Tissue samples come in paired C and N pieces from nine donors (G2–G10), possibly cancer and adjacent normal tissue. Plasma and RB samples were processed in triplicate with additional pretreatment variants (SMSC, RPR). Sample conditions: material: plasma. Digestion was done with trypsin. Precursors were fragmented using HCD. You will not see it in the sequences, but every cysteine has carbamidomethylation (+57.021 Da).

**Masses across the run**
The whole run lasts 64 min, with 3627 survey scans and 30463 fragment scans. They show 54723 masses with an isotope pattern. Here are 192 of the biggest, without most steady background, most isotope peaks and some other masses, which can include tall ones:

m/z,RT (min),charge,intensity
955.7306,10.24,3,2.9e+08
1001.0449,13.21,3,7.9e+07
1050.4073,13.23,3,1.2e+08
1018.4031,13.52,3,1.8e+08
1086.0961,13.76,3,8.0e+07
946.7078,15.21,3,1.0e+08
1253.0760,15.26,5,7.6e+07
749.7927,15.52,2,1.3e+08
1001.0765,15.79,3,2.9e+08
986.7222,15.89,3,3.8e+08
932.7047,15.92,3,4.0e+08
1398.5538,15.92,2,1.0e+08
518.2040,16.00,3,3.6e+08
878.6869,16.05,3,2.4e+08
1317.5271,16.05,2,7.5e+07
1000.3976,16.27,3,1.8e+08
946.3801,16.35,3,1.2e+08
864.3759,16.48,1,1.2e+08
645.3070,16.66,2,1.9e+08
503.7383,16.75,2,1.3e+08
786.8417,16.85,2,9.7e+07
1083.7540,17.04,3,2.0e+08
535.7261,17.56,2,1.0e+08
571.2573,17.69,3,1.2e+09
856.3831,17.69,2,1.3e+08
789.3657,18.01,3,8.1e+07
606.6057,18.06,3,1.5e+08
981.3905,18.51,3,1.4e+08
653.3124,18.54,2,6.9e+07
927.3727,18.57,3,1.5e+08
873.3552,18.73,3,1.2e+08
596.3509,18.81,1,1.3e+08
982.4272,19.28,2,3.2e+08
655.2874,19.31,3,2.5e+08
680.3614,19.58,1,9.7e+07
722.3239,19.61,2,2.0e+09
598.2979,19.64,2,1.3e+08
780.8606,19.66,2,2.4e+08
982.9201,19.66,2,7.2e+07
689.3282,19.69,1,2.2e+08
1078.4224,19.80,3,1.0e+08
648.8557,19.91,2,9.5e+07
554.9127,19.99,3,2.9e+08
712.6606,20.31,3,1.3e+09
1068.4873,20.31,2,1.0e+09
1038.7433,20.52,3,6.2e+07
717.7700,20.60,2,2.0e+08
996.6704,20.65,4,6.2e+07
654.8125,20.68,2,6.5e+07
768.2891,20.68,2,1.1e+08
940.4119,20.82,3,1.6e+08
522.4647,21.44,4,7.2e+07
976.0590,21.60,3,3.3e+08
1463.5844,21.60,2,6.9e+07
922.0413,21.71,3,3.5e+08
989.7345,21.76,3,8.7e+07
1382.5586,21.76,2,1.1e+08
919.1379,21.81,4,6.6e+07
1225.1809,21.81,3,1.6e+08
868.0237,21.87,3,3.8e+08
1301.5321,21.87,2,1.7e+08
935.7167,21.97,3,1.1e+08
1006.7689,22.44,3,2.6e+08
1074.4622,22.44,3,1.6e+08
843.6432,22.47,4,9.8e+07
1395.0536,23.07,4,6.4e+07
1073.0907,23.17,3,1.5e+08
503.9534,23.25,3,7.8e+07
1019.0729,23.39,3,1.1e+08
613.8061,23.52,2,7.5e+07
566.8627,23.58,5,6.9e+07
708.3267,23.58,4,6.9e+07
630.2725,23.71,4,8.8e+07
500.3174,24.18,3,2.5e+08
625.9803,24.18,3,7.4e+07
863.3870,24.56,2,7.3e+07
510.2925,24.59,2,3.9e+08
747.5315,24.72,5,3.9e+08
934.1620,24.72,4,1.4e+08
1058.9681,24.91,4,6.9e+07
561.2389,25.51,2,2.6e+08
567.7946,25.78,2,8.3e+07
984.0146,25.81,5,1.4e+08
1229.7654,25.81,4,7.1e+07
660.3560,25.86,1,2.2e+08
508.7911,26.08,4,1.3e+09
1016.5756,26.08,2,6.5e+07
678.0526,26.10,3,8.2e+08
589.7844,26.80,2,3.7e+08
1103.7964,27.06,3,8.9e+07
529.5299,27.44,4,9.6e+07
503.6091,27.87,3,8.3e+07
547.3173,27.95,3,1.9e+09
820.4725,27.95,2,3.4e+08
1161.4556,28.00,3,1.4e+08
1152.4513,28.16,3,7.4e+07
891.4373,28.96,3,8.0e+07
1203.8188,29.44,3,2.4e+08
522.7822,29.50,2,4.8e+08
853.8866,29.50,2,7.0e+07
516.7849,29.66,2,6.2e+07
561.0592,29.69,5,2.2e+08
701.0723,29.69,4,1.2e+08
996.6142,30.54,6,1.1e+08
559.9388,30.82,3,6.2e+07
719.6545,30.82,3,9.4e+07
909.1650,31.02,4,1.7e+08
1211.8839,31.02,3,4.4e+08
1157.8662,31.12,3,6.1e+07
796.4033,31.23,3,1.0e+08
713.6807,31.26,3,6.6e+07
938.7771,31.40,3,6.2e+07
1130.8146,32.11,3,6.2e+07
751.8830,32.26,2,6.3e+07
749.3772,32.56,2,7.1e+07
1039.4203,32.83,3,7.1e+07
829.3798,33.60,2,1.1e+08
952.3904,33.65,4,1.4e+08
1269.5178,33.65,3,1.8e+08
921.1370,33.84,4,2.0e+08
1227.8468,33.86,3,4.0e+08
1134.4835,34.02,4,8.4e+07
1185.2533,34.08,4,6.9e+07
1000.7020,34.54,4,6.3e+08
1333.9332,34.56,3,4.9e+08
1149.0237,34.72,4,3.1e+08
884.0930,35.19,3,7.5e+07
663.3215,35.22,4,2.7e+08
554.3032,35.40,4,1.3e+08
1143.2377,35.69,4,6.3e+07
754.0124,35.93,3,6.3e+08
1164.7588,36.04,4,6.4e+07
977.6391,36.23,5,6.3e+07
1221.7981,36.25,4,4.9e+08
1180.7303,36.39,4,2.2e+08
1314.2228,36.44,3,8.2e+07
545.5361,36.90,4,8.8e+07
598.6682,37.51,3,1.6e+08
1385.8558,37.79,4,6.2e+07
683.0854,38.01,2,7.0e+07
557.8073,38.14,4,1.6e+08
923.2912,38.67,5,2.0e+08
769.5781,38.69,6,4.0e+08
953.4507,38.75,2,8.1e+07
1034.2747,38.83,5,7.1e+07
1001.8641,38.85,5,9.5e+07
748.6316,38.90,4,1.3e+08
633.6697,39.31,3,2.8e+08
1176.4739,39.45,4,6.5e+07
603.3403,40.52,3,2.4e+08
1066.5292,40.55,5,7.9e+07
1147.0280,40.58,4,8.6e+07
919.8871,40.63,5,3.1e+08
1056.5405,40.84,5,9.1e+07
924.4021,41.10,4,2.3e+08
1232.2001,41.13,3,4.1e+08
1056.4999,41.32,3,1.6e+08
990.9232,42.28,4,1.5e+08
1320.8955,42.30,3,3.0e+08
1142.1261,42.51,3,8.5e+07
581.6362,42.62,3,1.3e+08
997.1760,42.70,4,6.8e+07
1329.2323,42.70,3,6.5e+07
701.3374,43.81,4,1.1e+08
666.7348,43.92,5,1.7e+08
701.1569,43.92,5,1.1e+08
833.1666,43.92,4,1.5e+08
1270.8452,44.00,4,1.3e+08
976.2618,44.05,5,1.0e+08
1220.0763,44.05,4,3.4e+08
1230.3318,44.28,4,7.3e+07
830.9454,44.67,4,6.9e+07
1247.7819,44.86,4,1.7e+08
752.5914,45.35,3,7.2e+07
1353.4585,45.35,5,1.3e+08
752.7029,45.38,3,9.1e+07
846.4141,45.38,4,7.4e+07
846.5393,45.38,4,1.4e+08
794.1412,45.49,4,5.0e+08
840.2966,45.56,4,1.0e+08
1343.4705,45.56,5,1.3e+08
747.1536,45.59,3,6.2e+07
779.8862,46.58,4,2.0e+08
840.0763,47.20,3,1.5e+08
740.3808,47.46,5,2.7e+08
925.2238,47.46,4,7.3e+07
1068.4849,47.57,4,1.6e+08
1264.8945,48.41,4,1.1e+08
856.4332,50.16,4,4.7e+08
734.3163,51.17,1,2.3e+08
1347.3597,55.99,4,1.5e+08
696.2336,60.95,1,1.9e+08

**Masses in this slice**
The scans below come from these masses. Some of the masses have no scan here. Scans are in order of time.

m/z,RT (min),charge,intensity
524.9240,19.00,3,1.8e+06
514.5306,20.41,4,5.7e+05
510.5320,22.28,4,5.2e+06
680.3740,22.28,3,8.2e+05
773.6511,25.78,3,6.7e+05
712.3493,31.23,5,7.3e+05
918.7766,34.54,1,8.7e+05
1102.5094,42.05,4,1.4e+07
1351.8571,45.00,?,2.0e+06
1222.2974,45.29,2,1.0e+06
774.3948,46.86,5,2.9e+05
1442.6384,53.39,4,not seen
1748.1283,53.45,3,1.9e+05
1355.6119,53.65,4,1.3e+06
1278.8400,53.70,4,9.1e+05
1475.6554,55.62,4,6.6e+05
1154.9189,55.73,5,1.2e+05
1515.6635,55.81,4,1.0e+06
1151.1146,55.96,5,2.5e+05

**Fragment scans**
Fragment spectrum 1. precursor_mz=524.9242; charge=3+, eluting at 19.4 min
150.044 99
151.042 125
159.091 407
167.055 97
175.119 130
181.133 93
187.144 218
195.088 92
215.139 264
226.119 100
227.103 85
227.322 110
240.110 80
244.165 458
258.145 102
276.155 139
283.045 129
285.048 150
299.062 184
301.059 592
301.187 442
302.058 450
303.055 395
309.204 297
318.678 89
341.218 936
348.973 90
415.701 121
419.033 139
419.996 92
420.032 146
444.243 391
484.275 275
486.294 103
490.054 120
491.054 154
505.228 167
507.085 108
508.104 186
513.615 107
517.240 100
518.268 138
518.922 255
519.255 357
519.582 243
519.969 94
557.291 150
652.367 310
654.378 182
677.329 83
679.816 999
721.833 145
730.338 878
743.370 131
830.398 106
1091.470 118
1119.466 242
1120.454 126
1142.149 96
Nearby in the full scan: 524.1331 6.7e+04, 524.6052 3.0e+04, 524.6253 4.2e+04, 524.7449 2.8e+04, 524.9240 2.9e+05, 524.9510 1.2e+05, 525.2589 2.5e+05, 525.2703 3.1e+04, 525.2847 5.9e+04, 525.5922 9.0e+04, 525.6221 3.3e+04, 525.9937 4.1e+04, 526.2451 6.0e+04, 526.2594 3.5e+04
Best match: ITCRNGQWSEPPK (confidence 99%)
Fragment ions:
244.165 y2
341.218 y3
557.291 y5
743.370 y6
679.816 y11^2
730.338 y12^2
215.139 b2
830.398 b7
415.701 b7^2
721.833 y12-NH3^2
187.144 a2
518.922 precursor-H2O^3
519.255 precursor-NH3^3
227.103 int. EP
159.091 imm W

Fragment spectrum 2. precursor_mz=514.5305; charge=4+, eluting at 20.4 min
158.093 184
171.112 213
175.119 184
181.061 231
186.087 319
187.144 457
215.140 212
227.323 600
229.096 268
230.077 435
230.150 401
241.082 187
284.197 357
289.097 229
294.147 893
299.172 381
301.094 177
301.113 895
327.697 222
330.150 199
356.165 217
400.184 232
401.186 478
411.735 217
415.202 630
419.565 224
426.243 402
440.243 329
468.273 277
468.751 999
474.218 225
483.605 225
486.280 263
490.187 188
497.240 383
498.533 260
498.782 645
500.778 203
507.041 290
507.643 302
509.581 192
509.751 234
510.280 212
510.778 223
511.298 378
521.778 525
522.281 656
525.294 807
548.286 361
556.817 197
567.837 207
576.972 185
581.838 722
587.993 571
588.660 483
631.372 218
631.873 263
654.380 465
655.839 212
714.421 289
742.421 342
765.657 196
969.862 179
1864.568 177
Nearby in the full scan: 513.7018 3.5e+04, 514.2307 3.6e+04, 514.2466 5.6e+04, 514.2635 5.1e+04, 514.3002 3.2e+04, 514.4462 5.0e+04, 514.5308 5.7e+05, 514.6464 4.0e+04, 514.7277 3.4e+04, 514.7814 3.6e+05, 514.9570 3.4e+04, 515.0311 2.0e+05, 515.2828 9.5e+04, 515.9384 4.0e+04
Best match: GGIVRTGTHGLLVKQEDM[+15.9949]K (confidence 90%)
Fragment ions:
294.147 y2
576.972 y15^3
742.421 b8
440.243 b9^2
468.751 b10^2
525.294 b11^2
581.838 b12^2
631.372 b13^2
587.993 b17^3
230.150 y2-CH4SO
474.218 y4-CH4SO
714.421 a8
498.533 precursor-CH4SO^4
510.280 precursor-NH3^4
284.197 int. GLL
631.873 b13^2 isotope

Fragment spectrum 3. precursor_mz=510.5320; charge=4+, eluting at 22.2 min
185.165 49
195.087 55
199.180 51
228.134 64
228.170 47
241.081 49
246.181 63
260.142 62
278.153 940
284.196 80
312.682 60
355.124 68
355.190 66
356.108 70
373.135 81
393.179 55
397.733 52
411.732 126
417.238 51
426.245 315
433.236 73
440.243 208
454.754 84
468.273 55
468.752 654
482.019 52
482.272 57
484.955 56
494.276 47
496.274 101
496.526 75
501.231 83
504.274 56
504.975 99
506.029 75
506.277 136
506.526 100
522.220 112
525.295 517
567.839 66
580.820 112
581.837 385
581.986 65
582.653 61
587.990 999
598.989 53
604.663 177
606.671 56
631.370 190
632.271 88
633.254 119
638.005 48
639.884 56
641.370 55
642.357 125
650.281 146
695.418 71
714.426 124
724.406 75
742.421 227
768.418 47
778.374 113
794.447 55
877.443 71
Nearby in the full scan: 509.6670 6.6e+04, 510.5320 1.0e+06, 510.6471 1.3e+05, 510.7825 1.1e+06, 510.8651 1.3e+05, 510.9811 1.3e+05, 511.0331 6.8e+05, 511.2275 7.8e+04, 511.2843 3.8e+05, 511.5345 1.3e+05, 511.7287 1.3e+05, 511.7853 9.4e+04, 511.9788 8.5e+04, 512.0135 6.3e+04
Compared with scan 2, this peptide measures about 15.99 Da lighter. Recurring here: scan 2's b8, b9^2, b10^2, b11^2, b12^2, b13^2 and b17^3. Shifted by that mass: scan 2's y2 to 278.153.
Best match: GGIVRTGTHGLLVKQEDMK (confidence 99%)
Fragment ions:
278.153 y2
393.179 y3
522.220 y4
650.281 y5
778.374 y6
877.443 y7
580.820 y10^2
433.236 y11^3
604.663 y16^3
642.357 y17^3
482.019 y17^4
496.274 y18^4
228.134 b3
641.370 b7
742.421 b8
440.243 b9^2
468.752 b10^2
525.295 b11^2
581.837 b12^2
631.370 b13^2
695.418 b14^2
587.990 b17^3
260.142 y2-H2O
632.271 y5-H2O
633.254 y5-NH3
724.406 b8-H2O
714.426 a8
506.029 precursor-H2O^4
506.277 precursor-NH3^4
195.087 int. HG
228.170 int. VK
284.196 int. GLL
355.124 int. QED-H2O
373.135 int. QED
501.231 int. KQED
482.272 y17^4 isotope
496.526 y18^4 isotope
506.526 precursor-NH3^4 isotope

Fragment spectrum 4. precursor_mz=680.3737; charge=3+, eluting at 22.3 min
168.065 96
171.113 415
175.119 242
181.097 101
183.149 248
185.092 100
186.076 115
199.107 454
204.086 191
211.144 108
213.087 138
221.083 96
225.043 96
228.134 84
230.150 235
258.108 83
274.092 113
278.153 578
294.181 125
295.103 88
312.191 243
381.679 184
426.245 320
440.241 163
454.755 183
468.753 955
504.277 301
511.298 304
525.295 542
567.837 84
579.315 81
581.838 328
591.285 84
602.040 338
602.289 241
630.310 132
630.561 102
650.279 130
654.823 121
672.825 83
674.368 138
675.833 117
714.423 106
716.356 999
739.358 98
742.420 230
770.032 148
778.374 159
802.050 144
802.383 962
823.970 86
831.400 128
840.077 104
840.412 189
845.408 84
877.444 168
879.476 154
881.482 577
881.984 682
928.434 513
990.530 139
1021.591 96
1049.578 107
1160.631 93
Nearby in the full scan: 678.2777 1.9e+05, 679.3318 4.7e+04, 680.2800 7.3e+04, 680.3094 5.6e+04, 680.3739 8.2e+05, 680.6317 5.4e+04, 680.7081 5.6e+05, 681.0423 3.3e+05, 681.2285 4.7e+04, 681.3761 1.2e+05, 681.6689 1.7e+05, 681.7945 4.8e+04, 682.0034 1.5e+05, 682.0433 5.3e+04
Same neutral mass as scan 3, in a different charge state and at about the same time. Shared peaks include that scan's b9^2, b10^2, b11^2, b12^2, y2, y5, y6 and y7.
Best match: GGIVRTGTHGLLVKQEDMK (confidence 99%)
Fragment ions:
278.153 y2
650.279 y5
778.374 y6
877.444 y7
990.530 y8
1160.631 y10
228.134 b3
742.420 b8
879.476 b9
440.241 b9^2
468.753 b10^2
1049.578 b11
525.295 b11^2
581.838 b12^2
823.970 b16^2
881.482 b17^2
714.423 a8
1021.591 a11
674.368 precursor-H2O^3
881.984 b17^2 isotope

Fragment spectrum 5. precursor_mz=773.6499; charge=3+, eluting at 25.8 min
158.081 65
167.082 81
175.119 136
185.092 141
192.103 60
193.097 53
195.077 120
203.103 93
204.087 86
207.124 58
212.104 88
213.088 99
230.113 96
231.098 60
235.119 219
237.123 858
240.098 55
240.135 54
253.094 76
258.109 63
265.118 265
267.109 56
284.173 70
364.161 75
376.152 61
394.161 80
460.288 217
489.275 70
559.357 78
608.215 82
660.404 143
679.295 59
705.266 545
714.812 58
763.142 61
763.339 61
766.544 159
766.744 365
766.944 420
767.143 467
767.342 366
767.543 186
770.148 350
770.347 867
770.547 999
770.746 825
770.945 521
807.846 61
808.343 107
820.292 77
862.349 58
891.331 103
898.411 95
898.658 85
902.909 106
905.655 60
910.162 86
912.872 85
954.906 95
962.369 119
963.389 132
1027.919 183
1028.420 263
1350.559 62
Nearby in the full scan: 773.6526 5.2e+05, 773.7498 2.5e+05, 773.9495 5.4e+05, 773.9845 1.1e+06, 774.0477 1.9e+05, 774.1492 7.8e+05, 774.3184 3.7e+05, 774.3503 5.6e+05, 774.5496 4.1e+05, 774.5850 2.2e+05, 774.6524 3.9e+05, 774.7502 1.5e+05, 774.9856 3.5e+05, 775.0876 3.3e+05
Best match: TYETTLEKCCAAADPHECY (confidence 99%)
Fragment ions:
608.215 y4
705.266 y5
820.292 y6
891.331 y7
962.369 y8
862.349 y14^2
912.872 y15^2
963.389 y16^2
1027.919 y17^2
265.118 b2
394.161 b3
679.295 b11^2
714.812 b12^2
807.846 b14^2
376.152 b3-H2O
237.123 a2
258.109 int. AAD
364.161 int. PHE
808.343 b14^2 isotope
1028.420 y17^2 isotope

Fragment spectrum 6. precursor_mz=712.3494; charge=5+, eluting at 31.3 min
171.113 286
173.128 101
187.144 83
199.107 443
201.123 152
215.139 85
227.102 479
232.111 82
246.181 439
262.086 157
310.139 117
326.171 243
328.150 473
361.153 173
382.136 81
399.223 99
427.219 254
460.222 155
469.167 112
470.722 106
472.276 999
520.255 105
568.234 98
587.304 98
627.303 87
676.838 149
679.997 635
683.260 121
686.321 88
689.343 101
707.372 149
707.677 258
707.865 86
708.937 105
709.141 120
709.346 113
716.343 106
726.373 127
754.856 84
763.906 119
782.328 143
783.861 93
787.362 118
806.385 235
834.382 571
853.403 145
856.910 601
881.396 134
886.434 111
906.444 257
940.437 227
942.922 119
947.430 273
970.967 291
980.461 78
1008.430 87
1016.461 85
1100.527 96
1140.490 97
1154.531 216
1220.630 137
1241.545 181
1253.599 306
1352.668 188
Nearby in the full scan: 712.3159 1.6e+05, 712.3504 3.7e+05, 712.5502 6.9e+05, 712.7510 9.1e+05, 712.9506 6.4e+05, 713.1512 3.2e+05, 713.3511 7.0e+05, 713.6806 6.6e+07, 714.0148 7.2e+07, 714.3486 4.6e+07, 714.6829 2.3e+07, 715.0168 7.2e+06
Best match: no confident match

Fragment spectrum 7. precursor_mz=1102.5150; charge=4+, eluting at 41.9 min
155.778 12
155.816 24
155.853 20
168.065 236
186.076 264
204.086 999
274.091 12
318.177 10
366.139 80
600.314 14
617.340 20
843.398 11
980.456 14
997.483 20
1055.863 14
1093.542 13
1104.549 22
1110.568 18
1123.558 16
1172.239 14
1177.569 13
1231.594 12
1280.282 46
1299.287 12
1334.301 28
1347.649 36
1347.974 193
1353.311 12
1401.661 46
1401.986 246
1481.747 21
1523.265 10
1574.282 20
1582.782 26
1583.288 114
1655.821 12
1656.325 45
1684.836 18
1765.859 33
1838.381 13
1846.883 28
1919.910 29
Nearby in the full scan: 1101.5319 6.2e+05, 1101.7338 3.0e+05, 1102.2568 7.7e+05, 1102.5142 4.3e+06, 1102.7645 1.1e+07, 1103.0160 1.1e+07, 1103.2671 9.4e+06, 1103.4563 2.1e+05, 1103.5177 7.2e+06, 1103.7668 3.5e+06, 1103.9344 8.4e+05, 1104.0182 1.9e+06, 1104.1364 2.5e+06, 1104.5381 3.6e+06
Best match: no confident match

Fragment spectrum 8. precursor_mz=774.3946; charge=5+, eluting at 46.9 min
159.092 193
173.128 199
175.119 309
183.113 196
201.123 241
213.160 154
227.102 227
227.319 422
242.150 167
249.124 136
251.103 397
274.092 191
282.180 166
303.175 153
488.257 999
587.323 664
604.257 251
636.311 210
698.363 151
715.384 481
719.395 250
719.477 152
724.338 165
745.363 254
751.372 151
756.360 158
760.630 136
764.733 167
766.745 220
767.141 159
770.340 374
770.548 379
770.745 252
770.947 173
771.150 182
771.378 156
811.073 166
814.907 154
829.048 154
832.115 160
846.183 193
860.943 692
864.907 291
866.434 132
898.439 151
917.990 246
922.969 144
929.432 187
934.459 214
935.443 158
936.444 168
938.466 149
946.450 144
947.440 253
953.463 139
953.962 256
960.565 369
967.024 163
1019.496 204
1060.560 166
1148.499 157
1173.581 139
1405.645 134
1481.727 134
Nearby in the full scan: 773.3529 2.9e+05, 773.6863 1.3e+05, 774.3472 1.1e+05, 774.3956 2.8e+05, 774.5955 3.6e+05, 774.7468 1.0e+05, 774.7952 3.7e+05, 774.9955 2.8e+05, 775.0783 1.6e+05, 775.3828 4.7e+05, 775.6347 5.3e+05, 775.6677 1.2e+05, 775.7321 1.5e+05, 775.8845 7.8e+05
Best match: LVKVQLSNDFDEYIMAIEQTIKSGSDEVQVGQQR (confidence 60%)
Fragment ions:
175.119 y1
303.175 y2
488.257 y4
587.323 y5
715.384 y6
213.160 b2
898.439 b15^2
698.363 y6-NH3

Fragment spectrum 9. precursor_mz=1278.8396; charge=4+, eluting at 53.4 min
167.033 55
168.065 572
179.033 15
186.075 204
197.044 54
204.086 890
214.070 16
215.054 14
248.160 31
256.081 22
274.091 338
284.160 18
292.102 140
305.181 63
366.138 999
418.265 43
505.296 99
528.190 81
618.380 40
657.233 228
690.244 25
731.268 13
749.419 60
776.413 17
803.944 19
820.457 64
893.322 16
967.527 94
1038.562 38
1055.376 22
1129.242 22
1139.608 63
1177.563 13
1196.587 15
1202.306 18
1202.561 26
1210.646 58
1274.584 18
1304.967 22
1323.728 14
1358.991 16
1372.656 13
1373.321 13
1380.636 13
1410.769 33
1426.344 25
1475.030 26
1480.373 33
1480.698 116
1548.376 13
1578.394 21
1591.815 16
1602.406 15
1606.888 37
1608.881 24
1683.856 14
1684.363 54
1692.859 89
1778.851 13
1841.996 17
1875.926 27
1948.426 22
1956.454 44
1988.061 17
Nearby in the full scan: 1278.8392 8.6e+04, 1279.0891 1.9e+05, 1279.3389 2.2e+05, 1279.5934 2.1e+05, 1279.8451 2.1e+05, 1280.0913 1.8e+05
Best match: QLAHQSNSTNIFFSPVSIATAFAMLSLGTK, glycosylated (about 1931 Da of glycan, composition uncertain) (confidence 90%)
Fragment ions:
248.160 y2
305.181 y3
418.265 y4
505.296 y5
618.380 y6
749.419 y7
820.457 y8
967.527 y9
1038.562 y10
1139.608 y11
1210.646 y12
1323.728 y13
1410.769 y14
1606.888 y16
803.944 y16^2
1988.061 y19
1177.563 b11-NH3
168.065 HexNAc-2H2O
186.075 HexNAc-H2O
204.086 HexNAc
366.138 HexHexNAc
528.190 Hex2HexNAc
1692.859 Y1^2
1956.454 Y4^2
284.160 int. SPV

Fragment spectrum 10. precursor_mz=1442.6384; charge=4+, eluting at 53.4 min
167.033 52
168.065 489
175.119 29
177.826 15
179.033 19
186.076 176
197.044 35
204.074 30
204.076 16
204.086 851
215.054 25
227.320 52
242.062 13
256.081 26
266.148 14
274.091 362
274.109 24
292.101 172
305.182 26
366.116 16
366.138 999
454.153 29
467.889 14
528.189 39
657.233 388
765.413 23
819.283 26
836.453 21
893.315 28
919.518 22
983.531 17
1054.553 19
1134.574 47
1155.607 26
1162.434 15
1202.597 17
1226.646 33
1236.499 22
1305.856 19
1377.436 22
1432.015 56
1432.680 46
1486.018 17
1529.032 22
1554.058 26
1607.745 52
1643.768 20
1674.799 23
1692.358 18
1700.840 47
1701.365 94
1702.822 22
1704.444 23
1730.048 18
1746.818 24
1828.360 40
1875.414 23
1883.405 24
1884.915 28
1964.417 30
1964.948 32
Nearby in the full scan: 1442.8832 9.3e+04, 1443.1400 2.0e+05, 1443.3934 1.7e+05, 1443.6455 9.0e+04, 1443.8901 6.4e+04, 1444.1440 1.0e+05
Best match: QLAHQSN[+2569.9046]STNIFFSPVSIATAFAM[+15.9949]LSLGTK (confidence 90%)
Fragment ions:
305.182 y3
765.413 y7
836.453 y8
983.531 y9
1054.553 y10
1155.607 y11
1226.646 y12
919.518 y9-CH4SO
168.065 HexNAc-2H2O
186.076 HexNAc-H2O
204.086 HexNAc
274.091 NeuAc-H2O
292.101 NeuAc
366.138 HexHexNAc
528.189 Hex2HexNAc
657.233 HexHexNAcNeuAc
1700.840 Y1^2
1883.405 Y3^2

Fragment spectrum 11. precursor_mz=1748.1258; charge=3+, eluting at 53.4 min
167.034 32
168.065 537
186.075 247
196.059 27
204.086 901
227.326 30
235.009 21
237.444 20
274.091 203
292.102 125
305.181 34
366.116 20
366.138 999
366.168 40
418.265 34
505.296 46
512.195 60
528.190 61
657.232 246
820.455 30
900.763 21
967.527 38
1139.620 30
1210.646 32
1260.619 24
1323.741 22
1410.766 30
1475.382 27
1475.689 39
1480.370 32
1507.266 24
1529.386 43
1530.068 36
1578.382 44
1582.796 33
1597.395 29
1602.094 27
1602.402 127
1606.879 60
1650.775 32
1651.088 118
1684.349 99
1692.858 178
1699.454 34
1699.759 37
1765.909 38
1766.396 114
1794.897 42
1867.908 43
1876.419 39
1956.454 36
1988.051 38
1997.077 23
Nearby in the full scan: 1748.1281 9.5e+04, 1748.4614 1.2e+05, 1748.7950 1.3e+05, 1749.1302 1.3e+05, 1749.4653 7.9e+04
Best match: QLAHQSN[+2059.7349]STNIFFSPVSIATAFAMLSLGTK selected as M+1 (confidence 90%)
Fragment ions:
305.181 y3
418.265 y4
505.296 y5
820.455 y8
967.527 y9
1139.620 y11
1210.646 y12
1323.741 y13
1410.766 y14
1606.879 y16
1988.051 y19
168.065 HexNAc-2H2O
186.075 HexNAc-H2O
204.086 HexNAc
274.091 NeuAc-H2O
292.102 NeuAc
366.138 HexHexNAc
512.195 HexHexNAcFuc
528.190 Hex2HexNAc
657.232 HexHexNAcNeuAc
1692.858 Y1^2
1956.454 Y4^2

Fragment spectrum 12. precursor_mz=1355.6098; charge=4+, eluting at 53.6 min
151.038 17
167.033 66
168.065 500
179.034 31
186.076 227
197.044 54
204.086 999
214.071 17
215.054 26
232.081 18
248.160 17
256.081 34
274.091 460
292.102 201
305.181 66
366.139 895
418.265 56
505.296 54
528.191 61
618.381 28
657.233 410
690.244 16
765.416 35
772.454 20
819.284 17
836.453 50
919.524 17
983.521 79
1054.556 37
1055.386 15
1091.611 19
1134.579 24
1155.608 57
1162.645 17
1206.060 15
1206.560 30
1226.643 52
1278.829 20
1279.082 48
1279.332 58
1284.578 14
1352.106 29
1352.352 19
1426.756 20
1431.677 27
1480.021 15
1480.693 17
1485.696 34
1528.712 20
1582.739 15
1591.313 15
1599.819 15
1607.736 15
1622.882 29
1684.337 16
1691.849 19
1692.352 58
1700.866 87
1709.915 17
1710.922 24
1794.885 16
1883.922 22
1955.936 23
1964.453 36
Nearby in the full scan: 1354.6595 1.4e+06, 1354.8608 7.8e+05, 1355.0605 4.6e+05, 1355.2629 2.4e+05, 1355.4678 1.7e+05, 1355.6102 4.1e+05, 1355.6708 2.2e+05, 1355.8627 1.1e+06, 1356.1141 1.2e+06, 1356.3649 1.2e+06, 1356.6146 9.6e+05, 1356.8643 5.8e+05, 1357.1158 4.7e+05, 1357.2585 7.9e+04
Best match: QLAHQSNSTNIFFSPVSIATAFAM[+15.9949]LSLGTK, glycosylated (about 2222 Da of glycan, composition uncertain) (confidence 90%)
Fragment ions:
248.160 y2
305.181 y3
418.265 y4
505.296 y5
618.381 y6
765.416 y7
836.453 y8
983.521 y9
1054.556 y10
1155.608 y11
1226.643 y12
1426.756 y14
1622.882 y16
1709.915 y17
772.454 y8-CH4SO
919.524 y9-CH4SO
1091.611 y11-CH4SO
1162.645 y12-CH4SO
168.065 HexNAc-2H2O
186.076 HexNAc-H2O
204.086 HexNAc
274.091 NeuAc-H2O
292.102 NeuAc
366.139 HexHexNAc
528.191 Hex2HexNAc
657.233 HexHexNAcNeuAc
1700.866 Y1^2
1964.453 Y4^2
1710.922 y17 isotope

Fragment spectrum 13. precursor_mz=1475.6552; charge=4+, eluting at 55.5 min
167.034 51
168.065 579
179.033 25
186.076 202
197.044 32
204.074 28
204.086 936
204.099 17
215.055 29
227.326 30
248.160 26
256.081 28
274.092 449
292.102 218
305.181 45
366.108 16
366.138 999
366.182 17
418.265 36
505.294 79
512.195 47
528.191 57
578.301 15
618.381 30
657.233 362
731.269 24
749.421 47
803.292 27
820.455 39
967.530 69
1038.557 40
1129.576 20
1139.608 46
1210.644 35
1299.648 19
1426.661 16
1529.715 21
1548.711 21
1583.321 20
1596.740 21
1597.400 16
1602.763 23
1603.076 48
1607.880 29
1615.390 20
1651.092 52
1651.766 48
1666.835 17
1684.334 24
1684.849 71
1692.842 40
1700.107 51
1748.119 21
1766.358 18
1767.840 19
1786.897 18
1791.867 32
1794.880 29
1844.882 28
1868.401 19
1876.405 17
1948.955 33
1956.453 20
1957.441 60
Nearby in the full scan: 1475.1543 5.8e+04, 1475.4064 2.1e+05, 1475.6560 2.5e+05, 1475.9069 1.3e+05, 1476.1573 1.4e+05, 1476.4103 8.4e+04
Best match: QLAHQSN[+2715.9626]STNIFFSPVSIATAFAMLSLGTK selected as M+2 (confidence 90%)
Fragment ions:
248.160 y2
305.181 y3
418.265 y4
505.294 y5
618.381 y6
749.421 y7
820.455 y8
967.530 y9
1038.557 y10
1139.608 y11
1210.644 y12
578.301 b5
168.065 HexNAc-2H2O
186.076 HexNAc-H2O
204.086 HexNAc
274.092 NeuAc-H2O
292.102 NeuAc
366.138 HexHexNAc
512.195 HexHexNAcFuc
528.191 Hex2HexNAc
657.233 HexHexNAcNeuAc
1692.842 Y1^2
1956.453 Y4^2

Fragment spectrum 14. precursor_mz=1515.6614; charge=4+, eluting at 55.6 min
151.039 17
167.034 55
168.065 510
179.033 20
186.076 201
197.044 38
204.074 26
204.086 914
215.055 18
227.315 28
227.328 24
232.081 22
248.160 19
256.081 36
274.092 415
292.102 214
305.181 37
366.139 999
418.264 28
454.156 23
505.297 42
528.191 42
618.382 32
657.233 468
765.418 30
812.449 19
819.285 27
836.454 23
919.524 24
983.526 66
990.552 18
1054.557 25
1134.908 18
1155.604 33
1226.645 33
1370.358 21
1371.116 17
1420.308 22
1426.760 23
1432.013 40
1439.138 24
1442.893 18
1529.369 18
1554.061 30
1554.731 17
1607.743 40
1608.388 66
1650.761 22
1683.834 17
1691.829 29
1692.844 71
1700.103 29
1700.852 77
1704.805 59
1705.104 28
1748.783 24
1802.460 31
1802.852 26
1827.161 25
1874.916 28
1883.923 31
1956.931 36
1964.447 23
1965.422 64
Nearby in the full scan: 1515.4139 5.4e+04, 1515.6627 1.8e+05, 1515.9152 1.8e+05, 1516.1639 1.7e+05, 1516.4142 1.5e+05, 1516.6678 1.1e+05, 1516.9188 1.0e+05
Best match: QLAHQSN[+2861.0001]STNIFFSPVSIATAFAM[+15.9949]LSLGTK selected as M+1 (confidence 90%)
Fragment ions:
248.160 y2
305.181 y3
418.264 y4
505.297 y5
618.382 y6
765.418 y7
836.454 y8
983.526 y9
1054.557 y10
1155.604 y11
1226.645 y12
1426.760 y14
919.524 y9-CH4SO
168.065 HexNAc-2H2O
186.076 HexNAc-H2O
204.086 HexNAc
274.092 NeuAc-H2O
292.102 NeuAc
366.139 HexHexNAc
528.191 Hex2HexNAc
657.233 HexHexNAcNeuAc
1700.852 Y1^2
1964.447 Y4^2

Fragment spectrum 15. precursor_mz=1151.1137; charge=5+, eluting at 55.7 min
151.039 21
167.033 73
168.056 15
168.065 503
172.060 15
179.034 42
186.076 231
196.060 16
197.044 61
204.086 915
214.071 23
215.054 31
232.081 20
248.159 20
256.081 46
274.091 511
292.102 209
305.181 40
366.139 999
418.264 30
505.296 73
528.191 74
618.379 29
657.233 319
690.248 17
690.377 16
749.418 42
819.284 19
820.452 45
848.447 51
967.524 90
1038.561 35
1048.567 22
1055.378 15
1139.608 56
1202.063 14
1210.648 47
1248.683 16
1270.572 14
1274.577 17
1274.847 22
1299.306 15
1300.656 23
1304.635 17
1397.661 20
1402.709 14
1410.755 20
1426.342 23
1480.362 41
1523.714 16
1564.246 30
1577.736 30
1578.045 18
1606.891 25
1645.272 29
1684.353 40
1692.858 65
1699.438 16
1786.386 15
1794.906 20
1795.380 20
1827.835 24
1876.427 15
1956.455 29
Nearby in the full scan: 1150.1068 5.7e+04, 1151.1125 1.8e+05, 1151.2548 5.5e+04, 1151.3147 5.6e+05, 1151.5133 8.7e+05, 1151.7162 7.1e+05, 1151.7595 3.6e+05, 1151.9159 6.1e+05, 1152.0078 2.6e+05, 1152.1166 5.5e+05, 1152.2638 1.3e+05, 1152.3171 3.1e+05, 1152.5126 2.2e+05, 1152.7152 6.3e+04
Best match: QLAHQSN[+2569.9046]STNIFFSPVSIATAFAMLSLGTK (confidence 90%)
Fragment ions:
248.159 y2
305.181 y3
418.264 y4
505.296 y5
618.379 y6
749.418 y7
820.452 y8
967.524 y9
1038.561 y10
1139.608 y11
1210.648 y12
1410.755 y14
1606.891 y16
168.065 HexNAc-2H2O
186.076 HexNAc-H2O
204.086 HexNAc
274.091 NeuAc-H2O
292.102 NeuAc
366.139 HexHexNAc
528.191 Hex2HexNAc
657.233 HexHexNAcNeuAc
1304.635 Y4^3
1692.858 Y1^2
1956.455 Y4^2

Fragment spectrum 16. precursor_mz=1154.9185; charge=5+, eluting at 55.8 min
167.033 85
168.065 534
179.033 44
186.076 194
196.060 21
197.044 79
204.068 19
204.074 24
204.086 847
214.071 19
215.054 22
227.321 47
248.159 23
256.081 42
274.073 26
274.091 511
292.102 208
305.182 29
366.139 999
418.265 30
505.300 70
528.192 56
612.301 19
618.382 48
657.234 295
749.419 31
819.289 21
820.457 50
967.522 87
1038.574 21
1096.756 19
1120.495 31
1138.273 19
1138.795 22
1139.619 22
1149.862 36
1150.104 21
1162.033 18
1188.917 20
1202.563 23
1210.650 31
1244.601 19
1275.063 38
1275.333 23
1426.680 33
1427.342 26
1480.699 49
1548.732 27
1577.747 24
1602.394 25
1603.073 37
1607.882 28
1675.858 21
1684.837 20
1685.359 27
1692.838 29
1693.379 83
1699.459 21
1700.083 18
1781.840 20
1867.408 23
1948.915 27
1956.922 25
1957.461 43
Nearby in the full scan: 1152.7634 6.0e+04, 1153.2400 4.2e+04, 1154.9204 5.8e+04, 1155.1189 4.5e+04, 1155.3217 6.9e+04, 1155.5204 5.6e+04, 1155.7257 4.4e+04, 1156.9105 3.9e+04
Best match: QLAHQSNSTNIFFSPVSIATAFAMLSLGTK plus an N-glycan near 2588 Da; its composition is open, taking the precursor as the M+1 isotope peak (confidence 90%)
Fragment ions:
248.159 y2
305.182 y3
418.265 y4
505.300 y5
618.382 y6
749.419 y7
820.457 y8
967.522 y9
1038.574 y10
1139.619 y11
1210.650 y12
1150.104 y22-NH3^2
168.065 HexNAc-2H2O
186.076 HexNAc-H2O
204.086 HexNAc
366.139 HexHexNAc
528.192 Hex2HexNAc
1692.838 Y1^2
1867.408 Y2+Fuc^2

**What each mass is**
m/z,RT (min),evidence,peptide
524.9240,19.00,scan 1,ITCRNGQWSEPPK
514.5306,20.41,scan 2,GGIVRTGTHGLLVKQEDM[+15.9949]K
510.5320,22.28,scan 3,GGIVRTGTHGLLVKQEDMK
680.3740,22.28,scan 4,GGIVRTGTHGLLVKQEDMK
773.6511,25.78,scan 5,TYETTLEKCCAAADPHECY
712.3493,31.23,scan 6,unknown
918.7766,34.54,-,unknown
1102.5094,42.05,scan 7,unknown
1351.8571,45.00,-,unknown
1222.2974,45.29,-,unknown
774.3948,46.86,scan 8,LVKVQLSNDFDEYIMAIEQTIKSGSDEVQVGQQR (uncertain)
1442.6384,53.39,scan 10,QLAHQSN[+2569.9046]STNIFFSPVSIATAFAM[+15.9949]LSLGTK
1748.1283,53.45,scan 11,QLAHQSN[+2059.7349]STNIFFSPVSIATAFAMLSLGTK selected as M+1
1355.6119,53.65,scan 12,QLAHQSNSTNIFFSPVSIATAFAM[+15.9949]LSLGTK carrying about 2222 Da of N-glycan of unsettled composition
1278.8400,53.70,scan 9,"QLAHQSNSTNIFFSPVSIATAFAMLSLGTK, glycosylated (about 1931 Da of glycan, composition uncertain)"
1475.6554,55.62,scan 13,QLAHQSN[+2715.9626]STNIFFSPVSIATAFAMLSLGTK selected as M+2
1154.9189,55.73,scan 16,"QLAHQSNSTNIFFSPVSIATAFAMLSLGTK with an N-glycan of about 2588 Da, composition not settled, taking the precursor as the M+1 isotope peak"
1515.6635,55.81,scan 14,QLAHQSN[+2861.0001]STNIFFSPVSIATAFAM[+15.9949]LSLGTK selected as M+1
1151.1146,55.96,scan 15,QLAHQSN[+2569.9046]STNIFFSPVSIATAFAMLSLGTK